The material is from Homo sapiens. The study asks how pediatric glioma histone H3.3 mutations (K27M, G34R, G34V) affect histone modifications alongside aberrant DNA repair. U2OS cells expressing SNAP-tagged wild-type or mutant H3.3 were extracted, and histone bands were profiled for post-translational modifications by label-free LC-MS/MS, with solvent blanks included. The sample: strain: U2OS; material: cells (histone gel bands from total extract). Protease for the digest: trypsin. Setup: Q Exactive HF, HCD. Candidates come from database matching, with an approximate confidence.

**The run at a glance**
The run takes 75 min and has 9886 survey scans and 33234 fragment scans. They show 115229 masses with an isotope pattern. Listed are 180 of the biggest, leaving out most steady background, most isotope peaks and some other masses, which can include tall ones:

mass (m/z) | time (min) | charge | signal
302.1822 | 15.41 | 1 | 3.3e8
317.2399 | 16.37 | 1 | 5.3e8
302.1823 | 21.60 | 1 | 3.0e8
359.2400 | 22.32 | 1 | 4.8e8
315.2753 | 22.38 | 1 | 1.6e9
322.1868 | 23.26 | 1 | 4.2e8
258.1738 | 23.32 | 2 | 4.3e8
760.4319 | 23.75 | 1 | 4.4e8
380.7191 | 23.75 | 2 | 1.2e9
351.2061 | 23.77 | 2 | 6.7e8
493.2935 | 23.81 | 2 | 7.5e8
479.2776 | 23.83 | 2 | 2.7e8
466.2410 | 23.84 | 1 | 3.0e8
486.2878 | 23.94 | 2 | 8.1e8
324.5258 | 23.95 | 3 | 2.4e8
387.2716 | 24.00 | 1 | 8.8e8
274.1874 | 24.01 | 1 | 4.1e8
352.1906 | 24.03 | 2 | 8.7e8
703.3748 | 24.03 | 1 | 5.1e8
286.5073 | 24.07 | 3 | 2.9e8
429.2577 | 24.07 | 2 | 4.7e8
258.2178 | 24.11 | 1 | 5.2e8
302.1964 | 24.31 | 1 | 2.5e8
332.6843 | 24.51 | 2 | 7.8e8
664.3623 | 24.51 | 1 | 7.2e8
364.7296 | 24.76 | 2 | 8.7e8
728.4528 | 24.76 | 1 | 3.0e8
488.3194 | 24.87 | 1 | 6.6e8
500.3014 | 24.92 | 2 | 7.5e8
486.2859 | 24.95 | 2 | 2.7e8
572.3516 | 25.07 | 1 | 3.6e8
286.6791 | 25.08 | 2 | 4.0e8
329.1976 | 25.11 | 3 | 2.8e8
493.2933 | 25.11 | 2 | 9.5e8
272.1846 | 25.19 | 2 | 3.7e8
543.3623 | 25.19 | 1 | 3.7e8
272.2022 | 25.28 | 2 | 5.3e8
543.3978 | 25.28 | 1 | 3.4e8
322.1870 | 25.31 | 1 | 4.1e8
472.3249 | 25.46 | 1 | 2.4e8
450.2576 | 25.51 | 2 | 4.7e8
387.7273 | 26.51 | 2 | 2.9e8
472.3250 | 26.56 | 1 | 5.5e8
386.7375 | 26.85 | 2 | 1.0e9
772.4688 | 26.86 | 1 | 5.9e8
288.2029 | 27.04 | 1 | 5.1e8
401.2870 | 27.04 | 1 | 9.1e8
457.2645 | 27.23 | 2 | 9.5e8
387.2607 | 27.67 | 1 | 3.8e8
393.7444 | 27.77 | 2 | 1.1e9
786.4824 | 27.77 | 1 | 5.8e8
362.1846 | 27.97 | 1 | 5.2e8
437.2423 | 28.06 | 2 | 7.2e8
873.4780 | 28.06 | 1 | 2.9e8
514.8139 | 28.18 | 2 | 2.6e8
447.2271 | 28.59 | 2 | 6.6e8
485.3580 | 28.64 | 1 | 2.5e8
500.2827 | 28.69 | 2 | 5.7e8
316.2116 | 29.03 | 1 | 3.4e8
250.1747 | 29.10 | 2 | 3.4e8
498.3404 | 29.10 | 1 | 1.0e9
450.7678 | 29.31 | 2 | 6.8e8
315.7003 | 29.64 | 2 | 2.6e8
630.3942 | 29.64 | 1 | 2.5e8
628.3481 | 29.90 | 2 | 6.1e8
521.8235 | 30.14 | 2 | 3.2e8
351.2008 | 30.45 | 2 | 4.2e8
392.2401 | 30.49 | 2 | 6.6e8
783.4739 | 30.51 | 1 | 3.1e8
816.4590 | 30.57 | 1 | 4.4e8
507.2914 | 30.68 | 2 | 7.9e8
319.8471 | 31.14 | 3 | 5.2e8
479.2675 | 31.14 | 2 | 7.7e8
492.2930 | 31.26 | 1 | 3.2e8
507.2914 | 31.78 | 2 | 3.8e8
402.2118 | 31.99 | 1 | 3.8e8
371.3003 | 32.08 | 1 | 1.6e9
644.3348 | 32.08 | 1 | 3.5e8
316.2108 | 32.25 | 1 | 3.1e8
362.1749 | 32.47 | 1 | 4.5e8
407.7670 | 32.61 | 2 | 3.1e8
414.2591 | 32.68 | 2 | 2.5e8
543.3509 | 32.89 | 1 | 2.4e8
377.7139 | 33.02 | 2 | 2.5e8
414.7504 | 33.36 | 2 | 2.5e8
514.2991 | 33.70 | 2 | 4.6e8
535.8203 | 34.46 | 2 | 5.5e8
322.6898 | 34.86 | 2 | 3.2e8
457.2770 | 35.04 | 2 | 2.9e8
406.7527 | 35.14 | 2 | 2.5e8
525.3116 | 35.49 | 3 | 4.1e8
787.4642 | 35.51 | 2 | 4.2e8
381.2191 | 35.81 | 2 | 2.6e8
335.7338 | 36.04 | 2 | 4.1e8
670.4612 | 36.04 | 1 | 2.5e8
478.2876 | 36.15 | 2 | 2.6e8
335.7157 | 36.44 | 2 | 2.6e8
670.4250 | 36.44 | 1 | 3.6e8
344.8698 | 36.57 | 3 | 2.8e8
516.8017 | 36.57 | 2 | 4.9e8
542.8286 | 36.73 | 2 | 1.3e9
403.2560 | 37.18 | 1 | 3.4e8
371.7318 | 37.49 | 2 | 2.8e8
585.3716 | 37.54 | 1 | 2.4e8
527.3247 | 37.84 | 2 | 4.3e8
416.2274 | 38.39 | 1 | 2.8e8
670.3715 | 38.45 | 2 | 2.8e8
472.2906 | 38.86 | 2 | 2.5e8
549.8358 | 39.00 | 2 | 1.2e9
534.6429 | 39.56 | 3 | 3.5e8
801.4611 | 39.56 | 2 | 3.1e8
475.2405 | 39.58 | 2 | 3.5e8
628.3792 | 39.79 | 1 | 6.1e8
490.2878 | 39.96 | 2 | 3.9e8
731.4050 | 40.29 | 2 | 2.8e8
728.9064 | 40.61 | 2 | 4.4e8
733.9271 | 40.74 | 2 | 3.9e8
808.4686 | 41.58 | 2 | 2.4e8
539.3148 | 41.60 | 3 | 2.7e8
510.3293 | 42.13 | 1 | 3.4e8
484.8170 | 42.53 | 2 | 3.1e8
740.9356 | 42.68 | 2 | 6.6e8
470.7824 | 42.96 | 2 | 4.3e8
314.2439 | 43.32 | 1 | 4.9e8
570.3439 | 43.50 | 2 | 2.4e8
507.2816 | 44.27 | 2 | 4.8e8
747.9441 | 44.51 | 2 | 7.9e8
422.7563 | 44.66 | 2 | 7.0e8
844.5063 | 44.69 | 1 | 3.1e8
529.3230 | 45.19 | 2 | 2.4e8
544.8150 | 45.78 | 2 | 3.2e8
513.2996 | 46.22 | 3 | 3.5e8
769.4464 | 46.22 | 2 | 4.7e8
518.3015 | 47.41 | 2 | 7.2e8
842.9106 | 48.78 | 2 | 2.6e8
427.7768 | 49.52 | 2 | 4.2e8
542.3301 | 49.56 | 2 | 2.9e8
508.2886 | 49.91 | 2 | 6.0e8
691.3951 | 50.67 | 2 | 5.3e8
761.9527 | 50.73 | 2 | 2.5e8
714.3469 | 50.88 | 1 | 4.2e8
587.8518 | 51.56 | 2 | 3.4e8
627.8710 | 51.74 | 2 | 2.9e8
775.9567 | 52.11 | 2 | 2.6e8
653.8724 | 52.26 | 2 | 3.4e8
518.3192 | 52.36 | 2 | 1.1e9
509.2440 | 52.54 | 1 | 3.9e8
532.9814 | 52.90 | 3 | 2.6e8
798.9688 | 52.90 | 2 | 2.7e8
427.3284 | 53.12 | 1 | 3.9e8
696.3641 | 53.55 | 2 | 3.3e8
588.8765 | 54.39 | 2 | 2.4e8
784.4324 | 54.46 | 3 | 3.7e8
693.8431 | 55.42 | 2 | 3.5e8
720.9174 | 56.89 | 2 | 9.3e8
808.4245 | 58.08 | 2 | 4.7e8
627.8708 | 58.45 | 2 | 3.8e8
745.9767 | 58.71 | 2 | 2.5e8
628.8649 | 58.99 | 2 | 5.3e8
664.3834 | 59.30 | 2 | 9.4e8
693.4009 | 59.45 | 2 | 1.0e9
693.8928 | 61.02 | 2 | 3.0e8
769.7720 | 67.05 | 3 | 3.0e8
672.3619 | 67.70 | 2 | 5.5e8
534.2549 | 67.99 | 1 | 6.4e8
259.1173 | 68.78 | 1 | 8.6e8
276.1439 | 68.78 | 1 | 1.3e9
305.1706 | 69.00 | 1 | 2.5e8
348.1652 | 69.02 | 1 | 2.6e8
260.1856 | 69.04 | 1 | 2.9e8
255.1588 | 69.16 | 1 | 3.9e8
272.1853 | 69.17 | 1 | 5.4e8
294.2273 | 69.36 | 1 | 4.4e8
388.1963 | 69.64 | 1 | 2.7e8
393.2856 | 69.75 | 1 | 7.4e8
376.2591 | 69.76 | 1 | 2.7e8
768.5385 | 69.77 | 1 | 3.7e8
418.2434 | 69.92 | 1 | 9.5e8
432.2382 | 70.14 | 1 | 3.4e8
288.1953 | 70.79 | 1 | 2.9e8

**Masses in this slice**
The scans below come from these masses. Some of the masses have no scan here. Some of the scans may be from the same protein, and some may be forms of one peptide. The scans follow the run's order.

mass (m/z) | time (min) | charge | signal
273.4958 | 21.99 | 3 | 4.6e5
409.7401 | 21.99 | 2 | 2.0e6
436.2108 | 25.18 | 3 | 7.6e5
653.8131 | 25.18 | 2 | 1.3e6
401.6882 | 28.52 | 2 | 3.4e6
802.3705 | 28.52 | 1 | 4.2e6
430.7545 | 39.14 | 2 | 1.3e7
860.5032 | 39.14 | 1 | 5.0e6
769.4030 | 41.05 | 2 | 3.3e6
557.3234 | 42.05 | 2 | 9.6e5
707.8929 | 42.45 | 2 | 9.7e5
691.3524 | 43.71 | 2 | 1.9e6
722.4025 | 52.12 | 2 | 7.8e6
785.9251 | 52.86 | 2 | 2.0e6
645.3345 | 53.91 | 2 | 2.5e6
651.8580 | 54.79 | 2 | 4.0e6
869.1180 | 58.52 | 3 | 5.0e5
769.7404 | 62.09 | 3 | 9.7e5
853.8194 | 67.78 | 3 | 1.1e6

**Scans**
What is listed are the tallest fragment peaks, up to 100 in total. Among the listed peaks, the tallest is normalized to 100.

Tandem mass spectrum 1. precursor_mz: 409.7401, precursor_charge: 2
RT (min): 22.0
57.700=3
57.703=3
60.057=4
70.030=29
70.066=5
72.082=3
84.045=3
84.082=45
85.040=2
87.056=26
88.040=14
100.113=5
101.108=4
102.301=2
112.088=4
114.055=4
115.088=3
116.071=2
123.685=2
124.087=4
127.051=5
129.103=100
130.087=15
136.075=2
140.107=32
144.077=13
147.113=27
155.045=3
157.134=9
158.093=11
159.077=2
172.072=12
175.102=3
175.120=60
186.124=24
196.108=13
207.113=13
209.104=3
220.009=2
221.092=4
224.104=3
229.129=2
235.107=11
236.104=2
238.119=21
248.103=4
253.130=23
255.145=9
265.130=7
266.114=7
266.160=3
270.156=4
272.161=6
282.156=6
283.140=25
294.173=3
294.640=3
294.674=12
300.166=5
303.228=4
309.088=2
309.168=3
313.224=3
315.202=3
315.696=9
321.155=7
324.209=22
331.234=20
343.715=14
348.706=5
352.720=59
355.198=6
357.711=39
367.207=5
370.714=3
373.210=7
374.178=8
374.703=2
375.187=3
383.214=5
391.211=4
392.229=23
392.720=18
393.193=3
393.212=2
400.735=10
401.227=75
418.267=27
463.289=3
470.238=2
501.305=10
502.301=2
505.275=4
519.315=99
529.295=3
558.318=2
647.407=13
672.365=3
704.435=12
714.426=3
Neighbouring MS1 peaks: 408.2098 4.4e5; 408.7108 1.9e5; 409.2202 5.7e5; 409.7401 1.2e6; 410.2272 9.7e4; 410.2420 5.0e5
Peak annotations:
129.103  y1-18
519.315  y4
401.227  precursor-17^2
352.720  y6^2
84.082  immonium K-17
147.113  y1
418.267  y3
87.056  a1
283.140  b3-17
186.124  internal GK
324.209  y5^2
331.234  y2
130.087  y1-17
343.715  y6-18^2
647.407  y5
144.077  a2
172.072  b2
704.435  y6
400.735  precursor-18^2
501.305  y4-18
315.696  y5-17^2
373.210  internal TSK(+56.03)
355.198  internal TSK(+56.03)-18
282.156  b3-18
272.161  internal SK(+56.03)
300.166  b3
101.108  immonium K
313.224  y2-18
315.202  y5-18^2
672.365  b6
155.045  b2-17
470.238  b5-18
Suggested sequence: NGKTSK(+56.03)K
Estimated confidence: 0.90
Runners-up: none

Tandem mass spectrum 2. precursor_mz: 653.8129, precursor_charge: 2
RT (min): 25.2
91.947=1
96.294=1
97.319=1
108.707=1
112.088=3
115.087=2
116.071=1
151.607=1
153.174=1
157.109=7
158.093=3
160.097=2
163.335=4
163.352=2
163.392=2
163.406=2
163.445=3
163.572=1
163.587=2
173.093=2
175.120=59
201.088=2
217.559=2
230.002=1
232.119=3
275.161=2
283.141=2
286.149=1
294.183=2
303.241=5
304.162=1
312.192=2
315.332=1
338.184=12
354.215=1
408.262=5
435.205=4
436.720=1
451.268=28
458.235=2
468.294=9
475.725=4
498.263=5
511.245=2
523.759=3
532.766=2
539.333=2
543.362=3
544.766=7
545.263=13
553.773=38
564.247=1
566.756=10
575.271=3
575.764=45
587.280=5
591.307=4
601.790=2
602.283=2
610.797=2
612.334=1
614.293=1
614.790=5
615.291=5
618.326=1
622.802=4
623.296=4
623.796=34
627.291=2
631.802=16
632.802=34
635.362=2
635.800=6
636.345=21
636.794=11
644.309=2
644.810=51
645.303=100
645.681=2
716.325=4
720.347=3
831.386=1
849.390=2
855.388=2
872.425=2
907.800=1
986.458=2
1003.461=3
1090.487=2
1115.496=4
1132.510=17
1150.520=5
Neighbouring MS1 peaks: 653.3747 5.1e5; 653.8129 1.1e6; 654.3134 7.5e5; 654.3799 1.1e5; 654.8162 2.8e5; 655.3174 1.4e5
Peak annotations:
645.303  precursor-17^2
175.120  y1
644.810  precursor-18^2
553.773  y8^2
1132.510  b9
545.263  y8-17^2
566.756  b9^2
544.766  y8-18^2
157.109  y1-18
587.280  b5
716.325  b6
435.205  y3
591.307  y4
720.347  y5
1003.461  b8
112.088  immonium R-17
158.093  y1-17
458.235  b4
173.093  a2
849.390  y6
201.088  b2
872.425  b7
436.720  b7^2
831.386  y6-18
304.162  y2
286.149  y2-18
Suggested sequence: AETREERMER
Estimated confidence: 0.99
Runners-up: none

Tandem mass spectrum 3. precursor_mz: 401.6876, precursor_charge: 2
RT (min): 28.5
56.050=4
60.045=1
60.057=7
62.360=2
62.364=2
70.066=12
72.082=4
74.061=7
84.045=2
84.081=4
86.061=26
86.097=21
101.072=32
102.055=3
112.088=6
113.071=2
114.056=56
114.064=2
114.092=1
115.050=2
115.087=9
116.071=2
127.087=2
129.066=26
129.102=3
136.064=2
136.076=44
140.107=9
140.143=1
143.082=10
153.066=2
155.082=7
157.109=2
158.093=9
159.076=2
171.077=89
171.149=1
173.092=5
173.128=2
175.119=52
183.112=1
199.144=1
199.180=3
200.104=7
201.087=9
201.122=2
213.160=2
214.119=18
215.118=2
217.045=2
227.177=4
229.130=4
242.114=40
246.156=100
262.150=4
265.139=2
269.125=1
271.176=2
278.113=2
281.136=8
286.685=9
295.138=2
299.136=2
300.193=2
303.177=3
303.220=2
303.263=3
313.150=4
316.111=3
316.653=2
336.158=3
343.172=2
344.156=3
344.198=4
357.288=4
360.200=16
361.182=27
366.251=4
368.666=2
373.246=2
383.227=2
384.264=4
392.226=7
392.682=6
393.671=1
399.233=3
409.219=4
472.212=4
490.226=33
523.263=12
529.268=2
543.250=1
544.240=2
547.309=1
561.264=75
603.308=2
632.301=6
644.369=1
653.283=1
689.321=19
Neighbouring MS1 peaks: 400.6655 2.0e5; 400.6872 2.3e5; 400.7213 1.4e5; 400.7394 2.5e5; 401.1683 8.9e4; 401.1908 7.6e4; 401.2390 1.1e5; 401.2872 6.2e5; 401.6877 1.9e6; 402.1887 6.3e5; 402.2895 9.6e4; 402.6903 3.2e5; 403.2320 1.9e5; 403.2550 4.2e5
Peak annotations:
246.156  y2
171.077  b2
561.264  y5
114.056  b1
175.119  y1
242.114  b3
490.226  y4
101.072  internal GA-28
361.182  y3
86.061  a1
129.066  internal GA
689.321  y7
214.119  a3
143.082  a2
158.093  y1-17
201.087  internal AE
281.136  y5^2
200.104  internal GAA
632.301  y6
112.088  immonium R-17
392.682  precursor-18^2
173.092  internal AE-28
229.130  y2-17
472.212  y4-18
313.150  b4
344.156  y3-17
102.055  immonium E
336.158  y7-18^2
157.109  y1-18
84.045  immonium E-18
153.066  b2-18
544.240  y5-17
316.653  y6^2
295.138  b4-18
343.172  y3-18
543.250  y5-18
Suggested sequence: (+42.01)-AGAAEDAR
Estimated confidence: 0.99
Runners-up: none

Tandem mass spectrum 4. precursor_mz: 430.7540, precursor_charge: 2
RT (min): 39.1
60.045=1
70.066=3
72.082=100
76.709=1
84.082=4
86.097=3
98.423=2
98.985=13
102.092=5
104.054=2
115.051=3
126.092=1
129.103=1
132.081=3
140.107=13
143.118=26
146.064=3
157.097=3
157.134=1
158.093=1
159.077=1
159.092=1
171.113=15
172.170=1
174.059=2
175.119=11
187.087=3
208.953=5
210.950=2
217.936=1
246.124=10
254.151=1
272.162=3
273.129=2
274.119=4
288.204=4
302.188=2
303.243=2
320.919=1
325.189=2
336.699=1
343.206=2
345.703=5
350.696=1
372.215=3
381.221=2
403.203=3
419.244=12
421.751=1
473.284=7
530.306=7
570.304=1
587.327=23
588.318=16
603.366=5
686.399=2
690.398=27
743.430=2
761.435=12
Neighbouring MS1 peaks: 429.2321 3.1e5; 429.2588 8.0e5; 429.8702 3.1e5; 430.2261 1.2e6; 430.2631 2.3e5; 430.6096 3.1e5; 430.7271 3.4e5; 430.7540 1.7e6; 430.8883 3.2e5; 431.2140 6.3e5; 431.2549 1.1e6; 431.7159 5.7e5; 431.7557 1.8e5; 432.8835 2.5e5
Peak annotations:
72.082  immonium V
690.398  y5
143.118  a2
171.113  b2
761.435  y6
419.244  y3
175.119  y1
345.703  y5^2
603.366  y4
288.204  y2
272.162  internal SK(+56.03)
372.215  y6-18^2
86.097  immonium L/I
403.203  internal SK(+56.03)M
381.221  y6^2
302.188  y4^2
104.054  immonium M
743.430  y6-18
60.045  immonium S
158.093  y1-17
421.751  precursor-18^2
254.151  internal SK(+56.03)-18
159.077  internal AS
336.699  y5-18^2
Suggested sequence: VASK(+56.03)MLR
Estimated confidence: 0.90
Runners-up: none

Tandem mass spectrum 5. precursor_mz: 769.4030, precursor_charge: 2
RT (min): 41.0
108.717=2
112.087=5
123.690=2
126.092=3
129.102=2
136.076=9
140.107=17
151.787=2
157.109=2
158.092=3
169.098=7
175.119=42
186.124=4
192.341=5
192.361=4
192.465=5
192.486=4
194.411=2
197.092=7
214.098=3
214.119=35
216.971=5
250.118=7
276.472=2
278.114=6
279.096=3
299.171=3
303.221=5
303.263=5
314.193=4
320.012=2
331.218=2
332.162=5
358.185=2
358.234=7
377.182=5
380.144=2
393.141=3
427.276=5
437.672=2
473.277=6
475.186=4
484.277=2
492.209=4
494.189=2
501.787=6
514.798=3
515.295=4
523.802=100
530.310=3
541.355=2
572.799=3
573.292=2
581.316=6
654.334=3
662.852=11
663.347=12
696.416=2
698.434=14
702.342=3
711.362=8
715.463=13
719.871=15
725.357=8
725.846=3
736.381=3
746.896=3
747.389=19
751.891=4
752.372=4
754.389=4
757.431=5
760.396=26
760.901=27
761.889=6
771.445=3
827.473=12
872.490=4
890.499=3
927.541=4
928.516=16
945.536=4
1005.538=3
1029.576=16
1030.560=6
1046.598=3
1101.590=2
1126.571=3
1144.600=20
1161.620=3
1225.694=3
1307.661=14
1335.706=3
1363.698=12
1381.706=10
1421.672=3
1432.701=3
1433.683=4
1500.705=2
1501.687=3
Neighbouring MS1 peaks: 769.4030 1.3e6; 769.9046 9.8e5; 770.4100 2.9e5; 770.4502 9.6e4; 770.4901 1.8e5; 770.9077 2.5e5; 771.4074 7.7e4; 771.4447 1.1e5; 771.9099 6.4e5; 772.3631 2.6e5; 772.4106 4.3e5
Peak annotations:
523.802  y8^2
175.119  y1
214.119  b2
760.901  precursor-17^2
760.396  precursor-18^2
1144.600  y9-17
928.516  y7-17
1029.576  y8-17
719.871  y11^2
1307.661  y10-17
698.434  y5-17
715.463  y5
827.473  y6-17
1363.698  b11
662.852  y10^2
136.076  immonium Y
711.362  y11-17^2
197.092  b2-17
250.118  internal NY-28
581.316  y9^2
473.277  y7^2
278.114  internal NY
427.276  y3-17
377.182  b3
112.087  immonium R-17
927.541  y7-18
515.295  y8-17^2
492.209  b4
475.186  b4-17
186.124  a2
314.193  y2-17
945.536  y7
1161.620  y9
1046.598  y8
654.334  y10-17^2
393.141  internal NYD
158.092  y1-17
514.798  y8-18^2
572.799  y9-17^2
279.096  internal YD
331.218  y2
157.109  y1-18
380.144  internal YDT
494.189  internal NYDT
Suggested sequence: VNYDTTESK(+56.03)LRR
Estimated confidence: 0.90
Runners-up: none

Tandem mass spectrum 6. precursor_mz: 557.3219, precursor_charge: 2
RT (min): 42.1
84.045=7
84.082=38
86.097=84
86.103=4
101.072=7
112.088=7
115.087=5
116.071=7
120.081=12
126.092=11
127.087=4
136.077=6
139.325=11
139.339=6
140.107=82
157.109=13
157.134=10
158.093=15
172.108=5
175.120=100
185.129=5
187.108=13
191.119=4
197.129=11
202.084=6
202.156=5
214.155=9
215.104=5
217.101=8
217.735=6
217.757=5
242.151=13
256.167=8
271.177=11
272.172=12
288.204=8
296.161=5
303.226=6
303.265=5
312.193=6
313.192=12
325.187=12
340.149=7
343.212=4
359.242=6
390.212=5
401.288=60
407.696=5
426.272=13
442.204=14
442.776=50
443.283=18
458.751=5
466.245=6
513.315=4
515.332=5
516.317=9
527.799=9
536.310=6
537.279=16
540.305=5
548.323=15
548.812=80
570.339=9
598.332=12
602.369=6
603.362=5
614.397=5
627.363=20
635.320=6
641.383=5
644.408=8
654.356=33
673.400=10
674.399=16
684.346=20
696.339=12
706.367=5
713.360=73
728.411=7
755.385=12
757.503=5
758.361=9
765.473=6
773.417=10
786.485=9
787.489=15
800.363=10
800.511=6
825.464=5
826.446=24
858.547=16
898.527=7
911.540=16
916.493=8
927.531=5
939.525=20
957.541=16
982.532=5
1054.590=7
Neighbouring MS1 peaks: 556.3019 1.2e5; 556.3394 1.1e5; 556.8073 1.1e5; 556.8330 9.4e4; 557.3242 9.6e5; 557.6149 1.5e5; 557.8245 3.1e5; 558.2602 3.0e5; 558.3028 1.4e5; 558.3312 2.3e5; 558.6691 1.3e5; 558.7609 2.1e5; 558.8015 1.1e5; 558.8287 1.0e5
Peak annotations:
175.120  y1
86.097  immonium L/I
548.812  precursor-17^2
713.360  b6
401.288  y3
826.446  b7
939.525  b8
911.540  a8
957.541  y8
548.323  precursor-18^2
158.093  y1-17
157.109  y1-18
696.339  b6-17
598.332  b5
271.177  y2-17
773.417  y7
570.339  a5
516.317  y4
288.204  y2
112.088  immonium R-17
84.045  immonium E-18
Suggested sequence: RK(+56.03)GAEDLLR
Estimated confidence: 0.90
Runners-up: none

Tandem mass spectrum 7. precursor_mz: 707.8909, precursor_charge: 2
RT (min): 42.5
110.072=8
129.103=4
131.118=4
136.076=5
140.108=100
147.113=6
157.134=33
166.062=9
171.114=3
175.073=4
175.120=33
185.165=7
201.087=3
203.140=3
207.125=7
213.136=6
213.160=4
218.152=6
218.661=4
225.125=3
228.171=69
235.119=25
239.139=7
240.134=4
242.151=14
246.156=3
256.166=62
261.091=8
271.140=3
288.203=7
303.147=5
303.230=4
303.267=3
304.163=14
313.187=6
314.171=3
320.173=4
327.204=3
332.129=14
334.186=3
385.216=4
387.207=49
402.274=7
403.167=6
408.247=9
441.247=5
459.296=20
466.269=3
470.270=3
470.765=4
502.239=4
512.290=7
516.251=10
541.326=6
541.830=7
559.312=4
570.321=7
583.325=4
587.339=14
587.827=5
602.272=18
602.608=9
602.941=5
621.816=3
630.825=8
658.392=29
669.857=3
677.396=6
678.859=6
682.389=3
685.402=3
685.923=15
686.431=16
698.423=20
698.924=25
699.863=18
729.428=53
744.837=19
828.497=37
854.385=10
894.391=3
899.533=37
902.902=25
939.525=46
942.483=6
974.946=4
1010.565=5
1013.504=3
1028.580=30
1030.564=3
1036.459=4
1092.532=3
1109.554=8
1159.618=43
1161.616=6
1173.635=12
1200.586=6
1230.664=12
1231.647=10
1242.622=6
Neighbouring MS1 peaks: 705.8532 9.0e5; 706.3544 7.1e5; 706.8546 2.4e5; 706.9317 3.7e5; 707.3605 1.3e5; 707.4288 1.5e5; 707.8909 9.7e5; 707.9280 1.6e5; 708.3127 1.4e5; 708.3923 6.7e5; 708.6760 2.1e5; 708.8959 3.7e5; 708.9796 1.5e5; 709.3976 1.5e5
Peak annotations:
228.171  a2
256.166  b2
729.428  y7
387.207  b3
1159.618  y11
828.497  y8
899.533  y9
157.134  a1
1028.580  y10
658.392  y6
459.296  y4
242.151  internal GK(+56.03)
332.129  internal AME
1230.664  y12
516.251  b4
261.091  internal ME
570.321  y5-17
239.139  b2-17
402.274  y3
403.167  internal AMEA
313.187  internal GK(+56.03)A
218.152  y2
147.113  y1
1010.565  y10-18
441.247  internal AQGK(+56.03)
129.103  y1-18
1013.504  b10
171.114  internal AV
271.140  internal AAQ
201.087  internal EA
Suggested sequence: K(+56.03)AMEAVAAQGK(+56.03)AK
Estimated confidence: 0.90
Runners-up: none

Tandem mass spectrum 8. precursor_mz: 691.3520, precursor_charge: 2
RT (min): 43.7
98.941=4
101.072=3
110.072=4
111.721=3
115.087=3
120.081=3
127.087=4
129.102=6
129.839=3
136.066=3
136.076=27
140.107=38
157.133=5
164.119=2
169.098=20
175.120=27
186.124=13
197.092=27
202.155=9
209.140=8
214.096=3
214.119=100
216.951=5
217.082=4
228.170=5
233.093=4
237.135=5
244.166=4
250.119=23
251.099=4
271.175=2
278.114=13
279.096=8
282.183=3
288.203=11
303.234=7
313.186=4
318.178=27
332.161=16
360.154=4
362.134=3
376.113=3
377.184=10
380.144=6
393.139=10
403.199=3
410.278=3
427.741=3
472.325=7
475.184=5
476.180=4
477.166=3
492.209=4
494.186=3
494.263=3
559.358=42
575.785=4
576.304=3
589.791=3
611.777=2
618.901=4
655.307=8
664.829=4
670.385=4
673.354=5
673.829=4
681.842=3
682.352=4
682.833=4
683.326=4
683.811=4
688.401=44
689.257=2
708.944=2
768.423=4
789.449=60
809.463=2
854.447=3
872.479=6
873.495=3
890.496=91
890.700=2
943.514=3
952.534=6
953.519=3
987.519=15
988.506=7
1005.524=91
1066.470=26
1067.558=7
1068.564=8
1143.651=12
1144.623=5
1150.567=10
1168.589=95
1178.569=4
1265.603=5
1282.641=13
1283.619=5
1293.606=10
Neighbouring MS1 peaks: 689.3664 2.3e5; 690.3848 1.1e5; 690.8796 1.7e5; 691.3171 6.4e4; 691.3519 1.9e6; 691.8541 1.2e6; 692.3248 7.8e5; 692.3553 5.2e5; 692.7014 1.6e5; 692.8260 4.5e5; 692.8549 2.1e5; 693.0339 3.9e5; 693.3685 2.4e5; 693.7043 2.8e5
Compared with scan 5, the neutral mass is about 156.10 Da lighter. Shared peaks include that scan's b2, b3, b4 and y1. Moved by the same mass: scan 5's y5 to 559.358 (y4 here), y7 to 789.449 (y6 here), y8 to 890.496 (y7 here), y9 to 1005.524 (y8 here).
Peak annotations:
214.119  b2
1168.589  y9
890.496  y7
1005.524  y8
789.449  y6
688.401  y5
559.358  y4
136.076  immonium Y
175.120  y1
197.092  b2-17
250.119  internal NY-28
987.519  y8-18
186.124  a2
1282.641  y10
278.114  internal NY
288.203  y2
393.139  internal NYD
377.184  b3
1150.567  y9-18
279.096  internal YD
472.325  y3
988.506  y8-17
380.144  internal YDT
872.479  y7-18
475.184  b4-17
1265.603  y10-17
492.209  b4
360.154  b3-17
217.082  internal DT
670.385  y5-18
682.352  precursor-18^2
494.263  y8-18^2
494.186  internal NYDT
362.134  internal YDT-18
271.175  y2-17
Suggested sequence: VNYDTTESK(+56.03)LR
Estimated confidence: 0.90
Runners-up: none

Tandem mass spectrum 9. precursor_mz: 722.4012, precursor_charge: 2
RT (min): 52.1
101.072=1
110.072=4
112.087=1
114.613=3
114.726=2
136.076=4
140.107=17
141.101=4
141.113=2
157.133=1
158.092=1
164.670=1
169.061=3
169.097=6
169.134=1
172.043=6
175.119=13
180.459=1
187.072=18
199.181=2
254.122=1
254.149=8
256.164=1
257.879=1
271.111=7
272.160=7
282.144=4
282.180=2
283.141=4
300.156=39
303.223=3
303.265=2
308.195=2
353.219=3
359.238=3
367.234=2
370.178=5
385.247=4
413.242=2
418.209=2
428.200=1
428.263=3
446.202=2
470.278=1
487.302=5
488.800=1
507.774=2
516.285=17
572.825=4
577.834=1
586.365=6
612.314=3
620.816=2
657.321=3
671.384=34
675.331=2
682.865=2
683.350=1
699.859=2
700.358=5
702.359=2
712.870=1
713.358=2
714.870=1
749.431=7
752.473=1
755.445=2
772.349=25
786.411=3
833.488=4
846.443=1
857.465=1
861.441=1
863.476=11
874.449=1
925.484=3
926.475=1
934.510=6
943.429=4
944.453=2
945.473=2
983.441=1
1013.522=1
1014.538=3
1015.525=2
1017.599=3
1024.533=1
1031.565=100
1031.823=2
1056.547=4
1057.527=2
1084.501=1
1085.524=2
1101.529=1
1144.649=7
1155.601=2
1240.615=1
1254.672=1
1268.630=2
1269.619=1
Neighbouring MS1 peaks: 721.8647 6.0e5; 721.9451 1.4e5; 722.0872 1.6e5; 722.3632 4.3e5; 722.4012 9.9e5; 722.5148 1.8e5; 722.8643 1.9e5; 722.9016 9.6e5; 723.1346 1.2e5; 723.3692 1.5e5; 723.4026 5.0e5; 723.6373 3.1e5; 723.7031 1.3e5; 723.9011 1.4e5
Peak annotations:
1031.565  y8
300.156  b3
187.072  b2
516.285  y8^2
175.119  y1
863.476  y6
272.160  a3
749.431  y5
1144.649  y9
934.510  y7
169.097  internal PA
586.365  y4
487.302  y3
282.144  b3-18
136.076  immonium Y
283.141  internal PAN
572.825  y9^2
385.247  a4
141.101  internal PA-28
1014.538  y8-17
169.061  b2-18
359.238  y2
446.202  internal PANY
413.242  b4
507.774  y8-17^2
282.180  internal IPA
101.072  immonium Q
158.092  y1-17
846.443  y6-17
112.087  immonium R-17
470.278  y3-17
Suggested sequence: EGIIPANYVQK(+56.03)R
Estimated confidence: 0.90
Runners-up: none

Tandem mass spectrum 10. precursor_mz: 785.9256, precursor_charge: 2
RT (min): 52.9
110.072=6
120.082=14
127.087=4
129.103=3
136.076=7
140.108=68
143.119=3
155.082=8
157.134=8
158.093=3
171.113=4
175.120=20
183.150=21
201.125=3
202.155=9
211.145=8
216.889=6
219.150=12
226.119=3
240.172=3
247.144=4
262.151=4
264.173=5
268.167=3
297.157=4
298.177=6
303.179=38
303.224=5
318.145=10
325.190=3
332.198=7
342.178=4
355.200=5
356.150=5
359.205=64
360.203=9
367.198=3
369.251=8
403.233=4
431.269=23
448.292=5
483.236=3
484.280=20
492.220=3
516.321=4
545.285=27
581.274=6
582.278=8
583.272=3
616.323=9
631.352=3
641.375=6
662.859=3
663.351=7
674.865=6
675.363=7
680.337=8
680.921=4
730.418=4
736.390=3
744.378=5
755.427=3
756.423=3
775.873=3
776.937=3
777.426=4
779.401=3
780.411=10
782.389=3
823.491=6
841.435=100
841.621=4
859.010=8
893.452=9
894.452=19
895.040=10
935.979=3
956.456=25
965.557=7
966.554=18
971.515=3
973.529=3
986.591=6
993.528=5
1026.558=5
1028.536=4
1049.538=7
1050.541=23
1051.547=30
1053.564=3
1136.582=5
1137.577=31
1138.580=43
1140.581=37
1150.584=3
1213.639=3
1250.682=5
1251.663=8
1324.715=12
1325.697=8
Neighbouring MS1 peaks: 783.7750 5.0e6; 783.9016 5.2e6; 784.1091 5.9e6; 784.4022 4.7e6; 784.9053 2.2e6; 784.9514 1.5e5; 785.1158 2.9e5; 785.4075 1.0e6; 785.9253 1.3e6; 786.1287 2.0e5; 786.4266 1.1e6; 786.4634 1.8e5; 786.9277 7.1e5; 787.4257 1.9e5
Peak annotations:
841.435  y7
359.205  y3
1140.581  y9
545.285  y4
956.456  y8
431.269  b3
484.280  internal K(+56.03)K(+56.03)D
175.120  y1
120.082  immonium F
1324.715  y10
219.150  a2
616.323  y5
744.378  y6
1026.558  b8
262.151  y2
247.144  b2
342.178  y3-17
516.321  internal FK(+56.03)K(+56.03)
297.157  internal PQA
730.418  b5
662.859  y10^2
483.236  internal PQAW
158.093  y1-17
736.390  y11^2
Suggested sequence: VFK(+56.03)K(+56.03)DPQAWPSR
Estimated confidence: 0.90
Runners-up: none

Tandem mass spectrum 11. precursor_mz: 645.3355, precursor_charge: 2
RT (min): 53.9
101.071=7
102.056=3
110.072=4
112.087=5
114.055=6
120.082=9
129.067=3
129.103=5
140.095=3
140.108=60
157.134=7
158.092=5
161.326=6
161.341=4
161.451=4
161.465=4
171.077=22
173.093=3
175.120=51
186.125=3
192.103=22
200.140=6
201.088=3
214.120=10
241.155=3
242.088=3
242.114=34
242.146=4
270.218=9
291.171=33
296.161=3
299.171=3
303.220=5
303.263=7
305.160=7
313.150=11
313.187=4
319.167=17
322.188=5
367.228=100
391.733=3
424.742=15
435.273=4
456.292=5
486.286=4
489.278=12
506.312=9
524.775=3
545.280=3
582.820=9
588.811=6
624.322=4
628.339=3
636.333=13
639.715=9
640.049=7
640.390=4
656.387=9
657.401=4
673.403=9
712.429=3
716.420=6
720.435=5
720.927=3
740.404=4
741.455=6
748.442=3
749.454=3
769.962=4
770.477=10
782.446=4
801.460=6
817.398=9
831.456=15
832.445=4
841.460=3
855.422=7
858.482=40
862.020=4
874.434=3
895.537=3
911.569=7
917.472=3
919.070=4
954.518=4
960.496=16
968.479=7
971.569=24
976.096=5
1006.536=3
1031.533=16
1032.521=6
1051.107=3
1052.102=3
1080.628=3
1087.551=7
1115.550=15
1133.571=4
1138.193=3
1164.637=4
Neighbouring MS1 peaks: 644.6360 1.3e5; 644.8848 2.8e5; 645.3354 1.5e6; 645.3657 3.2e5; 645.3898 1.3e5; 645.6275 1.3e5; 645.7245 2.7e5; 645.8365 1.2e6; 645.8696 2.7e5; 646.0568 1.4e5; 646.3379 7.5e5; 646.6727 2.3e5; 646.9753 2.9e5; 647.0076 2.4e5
Relative to scan 3, this peptide measures about 487.30 Da heavier. The peaks in common include that scan's b1, b2, b3, b4 and y1.
Peak annotations:
367.228  y6^2
175.120  y1
242.114  b3
171.077  b2
960.496  y8-17
1031.533  y9-17
831.456  y7-17
424.742  y7^2
1115.550  b11
636.333  precursor-18^2
489.278  y4-17
313.150  b4
214.120  a3
120.082  immonium F
506.312  y4
101.071  internal GA-28
305.160  y2-17
968.479  b10
1087.551  a11
716.420  y6-17
114.055  b1
588.811  y11^2
322.188  y2
158.092  y1-17
112.087  immonium R-17
435.273  y3
201.088  internal AE
102.056  immonium E
129.067  internal GA
173.093  internal AE-28
Suggested sequence: (+42.01)-AGAAEDARALFR
Estimated confidence: 0.99
Runners-up: none

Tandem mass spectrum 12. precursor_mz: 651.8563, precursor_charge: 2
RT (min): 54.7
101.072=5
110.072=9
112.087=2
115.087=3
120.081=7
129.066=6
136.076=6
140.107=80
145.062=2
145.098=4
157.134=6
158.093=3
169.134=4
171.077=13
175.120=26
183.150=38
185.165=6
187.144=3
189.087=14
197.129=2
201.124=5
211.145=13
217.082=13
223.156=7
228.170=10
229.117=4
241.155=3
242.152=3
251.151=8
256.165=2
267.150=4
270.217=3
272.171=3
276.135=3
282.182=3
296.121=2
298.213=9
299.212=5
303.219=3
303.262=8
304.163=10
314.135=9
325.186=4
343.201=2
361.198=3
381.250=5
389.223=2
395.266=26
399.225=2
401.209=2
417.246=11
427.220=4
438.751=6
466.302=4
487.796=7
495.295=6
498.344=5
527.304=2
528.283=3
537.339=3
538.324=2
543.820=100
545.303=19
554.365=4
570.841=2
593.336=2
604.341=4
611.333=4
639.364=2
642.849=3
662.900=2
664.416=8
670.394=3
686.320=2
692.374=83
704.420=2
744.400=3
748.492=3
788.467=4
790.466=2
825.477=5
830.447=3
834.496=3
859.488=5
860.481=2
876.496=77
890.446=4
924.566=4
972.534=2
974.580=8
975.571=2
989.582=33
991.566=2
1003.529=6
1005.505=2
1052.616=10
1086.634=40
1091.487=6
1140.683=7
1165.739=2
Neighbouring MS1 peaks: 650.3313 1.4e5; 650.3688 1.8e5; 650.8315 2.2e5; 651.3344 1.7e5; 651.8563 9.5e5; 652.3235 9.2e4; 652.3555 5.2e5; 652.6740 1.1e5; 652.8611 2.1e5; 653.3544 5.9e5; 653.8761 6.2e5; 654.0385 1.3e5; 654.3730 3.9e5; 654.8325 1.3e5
Peak annotations:
543.820  y8^2
692.374  y5
876.496  y6
1086.634  y8
183.150  internal PL-28
989.582  y7
175.120  y1
395.266  internal PLK(+56.03)
545.303  y4
189.087  a2
217.082  b2
211.145  internal PL
417.246  y3
304.163  y2
298.213  internal LK(+56.03)
314.135  b3
120.081  immonium F
438.751  y6^2
495.295  y7^2
101.072  immonium Q
427.220  b4
528.283  y4-17
158.093  y1-17
242.152  internal QI
670.394  internal PLK(+56.03)FQ
642.849  precursor-18^2
270.217  internal LK(+56.03)-28
276.135  internal FQ
399.225  a4
593.336  b5-18
296.121  b3-18
112.087  immonium R-17
Suggested sequence: TDPLK(+56.03)FQIER
Estimated confidence: 0.90
Runners-up: none

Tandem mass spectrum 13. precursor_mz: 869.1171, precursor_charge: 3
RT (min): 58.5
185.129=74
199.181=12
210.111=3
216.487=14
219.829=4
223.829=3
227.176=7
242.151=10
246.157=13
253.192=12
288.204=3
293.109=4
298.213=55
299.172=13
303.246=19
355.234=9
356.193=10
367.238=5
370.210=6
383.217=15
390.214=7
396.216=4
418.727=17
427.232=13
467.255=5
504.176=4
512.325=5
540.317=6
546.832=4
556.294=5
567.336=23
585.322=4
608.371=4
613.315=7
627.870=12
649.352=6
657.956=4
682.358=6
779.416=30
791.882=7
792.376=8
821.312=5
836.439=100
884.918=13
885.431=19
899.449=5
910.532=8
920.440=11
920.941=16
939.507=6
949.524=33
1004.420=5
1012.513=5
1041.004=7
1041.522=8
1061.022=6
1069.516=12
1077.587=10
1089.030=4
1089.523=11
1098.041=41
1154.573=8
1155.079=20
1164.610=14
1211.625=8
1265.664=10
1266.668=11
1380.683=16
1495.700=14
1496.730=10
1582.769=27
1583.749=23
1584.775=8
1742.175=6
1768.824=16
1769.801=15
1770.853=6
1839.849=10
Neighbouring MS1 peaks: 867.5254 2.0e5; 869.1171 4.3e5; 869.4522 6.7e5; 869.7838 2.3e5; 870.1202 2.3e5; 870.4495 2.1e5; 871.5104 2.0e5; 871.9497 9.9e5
Peak annotations:
836.439  y7
185.129  b2
298.213  b3
1098.041  y20^2
949.524  y8
779.416  y6
1582.769  y14
567.336  y4
1155.079  y21^2+i
418.727  y7^2
920.941  y16^2+i
1380.683  y12
1768.824  y15
383.217  y3
1164.610  y10
1495.700  y13
299.172  internal GGK(+56.03)
246.157  y2
884.918  y15^2
1069.516  y19^2
199.181  internal LL-28
920.440  y16^2
1266.668  y11+i
1089.523  y20-17^2
1265.664  y11
1839.849  y16
356.193  internal GGGK(+56.03)
1077.587  y9
242.151  internal GK(+56.03)
355.234  internal ALLG
1154.573  y21^2
792.376  y14^2+i
227.176  internal LL
390.214  y6^2
791.882  y14^2
1041.004  y18^2
370.210  internal GGK(+56.03)A
1061.022  y19-17^2
682.358  y5
1012.513  y17^2
1089.030  y20-18^2
504.176  internal WSDD
Suggested sequence: IALLGGGK(+56.03)AWSDDTSQLGPDK(+56.03)HAR
Estimated confidence: 0.90
Runners-up: none

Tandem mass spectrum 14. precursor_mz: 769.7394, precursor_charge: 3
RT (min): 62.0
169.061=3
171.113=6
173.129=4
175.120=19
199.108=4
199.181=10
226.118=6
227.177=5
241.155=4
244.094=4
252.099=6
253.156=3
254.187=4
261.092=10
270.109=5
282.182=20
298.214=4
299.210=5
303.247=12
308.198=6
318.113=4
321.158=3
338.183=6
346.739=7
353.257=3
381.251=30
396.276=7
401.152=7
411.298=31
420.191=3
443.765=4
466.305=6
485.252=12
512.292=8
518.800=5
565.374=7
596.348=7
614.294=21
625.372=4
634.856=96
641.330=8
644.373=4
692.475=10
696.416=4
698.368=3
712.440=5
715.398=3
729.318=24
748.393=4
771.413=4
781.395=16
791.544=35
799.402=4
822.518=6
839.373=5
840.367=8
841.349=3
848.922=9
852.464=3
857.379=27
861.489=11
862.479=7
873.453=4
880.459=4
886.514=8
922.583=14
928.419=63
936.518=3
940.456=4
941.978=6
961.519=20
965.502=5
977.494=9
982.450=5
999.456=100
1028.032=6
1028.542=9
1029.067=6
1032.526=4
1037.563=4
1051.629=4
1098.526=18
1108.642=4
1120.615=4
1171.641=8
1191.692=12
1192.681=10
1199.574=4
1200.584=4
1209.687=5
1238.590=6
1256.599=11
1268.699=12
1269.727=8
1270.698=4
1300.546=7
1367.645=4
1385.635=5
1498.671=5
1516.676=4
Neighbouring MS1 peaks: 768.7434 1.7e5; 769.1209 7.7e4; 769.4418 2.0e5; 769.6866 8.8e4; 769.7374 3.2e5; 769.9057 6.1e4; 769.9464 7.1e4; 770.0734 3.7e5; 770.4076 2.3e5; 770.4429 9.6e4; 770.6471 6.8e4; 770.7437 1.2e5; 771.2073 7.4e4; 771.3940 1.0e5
Peak annotations:
999.456  y8
928.419  y7
791.544  b6
411.298  b3
381.251  internal PK(+56.03)V
857.379  y6
729.318  y5
614.294  y4
282.182  internal K(+56.03)P
175.120  y1
1098.526  y9
922.583  b7
485.252  y3
1191.692  b10-18
1256.599  y11
199.181  a2
692.475  b5
1192.681  b10-17
261.092  internal ME
512.292  internal PK(+56.03)VM
840.367  y6-17
396.276  b6^2
596.348  b10-18^2
565.374  internal K(+56.03)PK(+56.03)V
346.739  b5^2
338.183  y2
171.113  internal VA
466.305  internal K(+56.03)PK(+56.03)
1238.590  y11-18
1385.635  y12
1209.687  b10
1498.671  y13-18
839.373  y6-18
227.177  b2
318.113  internal MEG
940.456  y16-17^2
1051.629  b8
254.187  internal K(+56.03)P-28
1032.526  y17-17^2
1367.645  y12-18
1200.584  y10+i
298.214  internal IK(+56.03)
1108.642  b9
1516.676  y13
244.094  internal QD
1199.574  y10
420.191  y6-18^2
321.158  y2-17
Suggested sequence: LIK(+56.03)PK(+56.03)VMEGTVAAQDEFYR
Estimated confidence: 0.90
Runners-up: none

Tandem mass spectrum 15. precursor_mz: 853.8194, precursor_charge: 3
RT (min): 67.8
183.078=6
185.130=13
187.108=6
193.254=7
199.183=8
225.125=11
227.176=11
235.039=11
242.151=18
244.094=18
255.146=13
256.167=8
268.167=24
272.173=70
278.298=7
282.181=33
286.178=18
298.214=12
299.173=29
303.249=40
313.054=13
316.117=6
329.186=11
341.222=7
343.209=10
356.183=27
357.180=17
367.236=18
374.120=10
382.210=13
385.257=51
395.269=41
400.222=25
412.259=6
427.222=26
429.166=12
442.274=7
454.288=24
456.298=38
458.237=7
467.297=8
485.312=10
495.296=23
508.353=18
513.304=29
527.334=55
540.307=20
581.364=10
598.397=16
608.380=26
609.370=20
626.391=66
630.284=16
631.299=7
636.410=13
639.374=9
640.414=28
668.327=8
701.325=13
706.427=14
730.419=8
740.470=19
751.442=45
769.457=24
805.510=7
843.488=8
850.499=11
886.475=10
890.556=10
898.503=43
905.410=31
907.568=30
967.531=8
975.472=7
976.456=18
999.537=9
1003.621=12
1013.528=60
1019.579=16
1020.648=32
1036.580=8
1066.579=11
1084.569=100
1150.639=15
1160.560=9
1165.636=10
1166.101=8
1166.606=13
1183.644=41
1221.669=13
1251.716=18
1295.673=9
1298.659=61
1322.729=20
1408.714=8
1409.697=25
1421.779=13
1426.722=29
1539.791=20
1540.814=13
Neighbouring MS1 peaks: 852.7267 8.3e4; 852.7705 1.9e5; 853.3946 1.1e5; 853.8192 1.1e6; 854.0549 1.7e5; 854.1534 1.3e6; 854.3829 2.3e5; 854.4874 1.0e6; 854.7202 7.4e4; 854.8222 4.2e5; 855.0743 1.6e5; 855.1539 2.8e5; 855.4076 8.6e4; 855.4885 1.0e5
Peak annotations:
1084.569  y10
272.173  y2
626.391  b5
1298.659  y12
1013.528  y9
527.334  y5
385.257  y3
751.442  y7-18
898.503  y8
395.269  internal LPK(+56.03)
1183.644  y11
456.298  y4
282.181  internal PK(+56.03)
1020.648  b8
907.568  b7
299.173  b2
1426.722  y13
513.304  b4
640.414  y6
608.380  b5-18
400.222  b3
1409.697  y13-17
454.288  b7^2
769.457  y7
495.296  b4-18
1539.791  y14
609.370  b5-17
508.353  internal ILPK(+56.03)
244.094  internal QD
242.151  internal LQ
357.180  internal LQD
598.397  a5
706.427  b6-17
185.130  internal IA
255.146  y2-17
382.210  b3-18
636.410  internal PK(+56.03)ILQ
1166.606  y11-17
298.214  internal K(+56.03)I
1003.621  b8-17
227.176  internal IL
374.120  internal DEE
485.312  a4
1165.636  y11-18
1408.714  y13-18
256.167  internal IAA
967.531  y17^2
199.183  internal IL-28
316.117  internal ADE
Suggested sequence: K(+56.03)NTILPK(+56.03)ILQDVADEEIAALPR
Estimated confidence: 0.80
Runners-up: (+56.03)-KNTILPK(+56.03)ILQDVADEEIAALPR (0.10)
Same sequence; the site is what is uncertain.

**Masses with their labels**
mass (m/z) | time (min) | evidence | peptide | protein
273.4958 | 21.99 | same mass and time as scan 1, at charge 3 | NGKTSK(+56.03)K | PPIA
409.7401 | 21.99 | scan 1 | NGKTSK(+56.03)K | PPIA
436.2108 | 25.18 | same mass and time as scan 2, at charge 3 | AETREERMER | SNRNP70
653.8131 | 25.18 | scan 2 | AETREERMER | SNRNP70
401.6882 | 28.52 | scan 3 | (+42.01)-AGAAEDAR | TSR2
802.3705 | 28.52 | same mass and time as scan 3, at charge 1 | (+42.01)-AGAAEDAR | TSR2
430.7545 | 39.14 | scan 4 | VASK(+56.03)MLR | PMPCA
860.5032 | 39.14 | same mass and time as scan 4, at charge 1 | VASK(+56.03)MLR | PMPCA
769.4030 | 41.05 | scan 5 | VNYDTTESK(+56.03)LRR | SNRNP70
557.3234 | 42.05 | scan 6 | RK(+56.03)GAEDLLR | SNX15
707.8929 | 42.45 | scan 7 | K(+56.03)AMEAVAAQGK(+56.03)AK | PGAM1 (or a close relative)
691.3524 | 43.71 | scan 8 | VNYDTTESK(+56.03)LR | SNRNP70
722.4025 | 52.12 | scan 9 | EGIIPANYVQK(+56.03)R | CSK
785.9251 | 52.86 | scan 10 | VFK(+56.03)K(+56.03)DPQAWPSR | NDN
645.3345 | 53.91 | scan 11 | (+42.01)-AGAAEDARALFR | TSR2
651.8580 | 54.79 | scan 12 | TDPLK(+56.03)FQIER | MRPL19
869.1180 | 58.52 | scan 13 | IALLGGGK(+56.03)AWSDDTSQLGPDK(+56.03)HAR | GTF2H4
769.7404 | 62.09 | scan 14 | LIK(+56.03)PK(+56.03)VMEGTVAAQDEFYR | CSK
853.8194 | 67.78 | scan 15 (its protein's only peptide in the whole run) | K(+56.03)NTILPK(+56.03)ILQDVADEEIAALPR (site uncertain) | MRPS14 (rests on one peptide)

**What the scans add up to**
- Scans 2, 5 and 8: 3 peptides of U1 small nuclear ribonucleoprotein 70 kDa (SNRNP70, P08621). These scans cover residues 60-69 and 110-121 of its 437 residues.
- Scans 3 and 11: 2 peptides of Pre-rRNA-processing protein TSR2 homolog (TSR2, Q969E8). These scans cover residues 2-13 of its 191 residues.
- Scans 9 and 14: 2 peptides of Tyrosine-protein kinase CSK (CSK, P41240). These scans cover residues 57-68 and 167-185 of its 450 residues.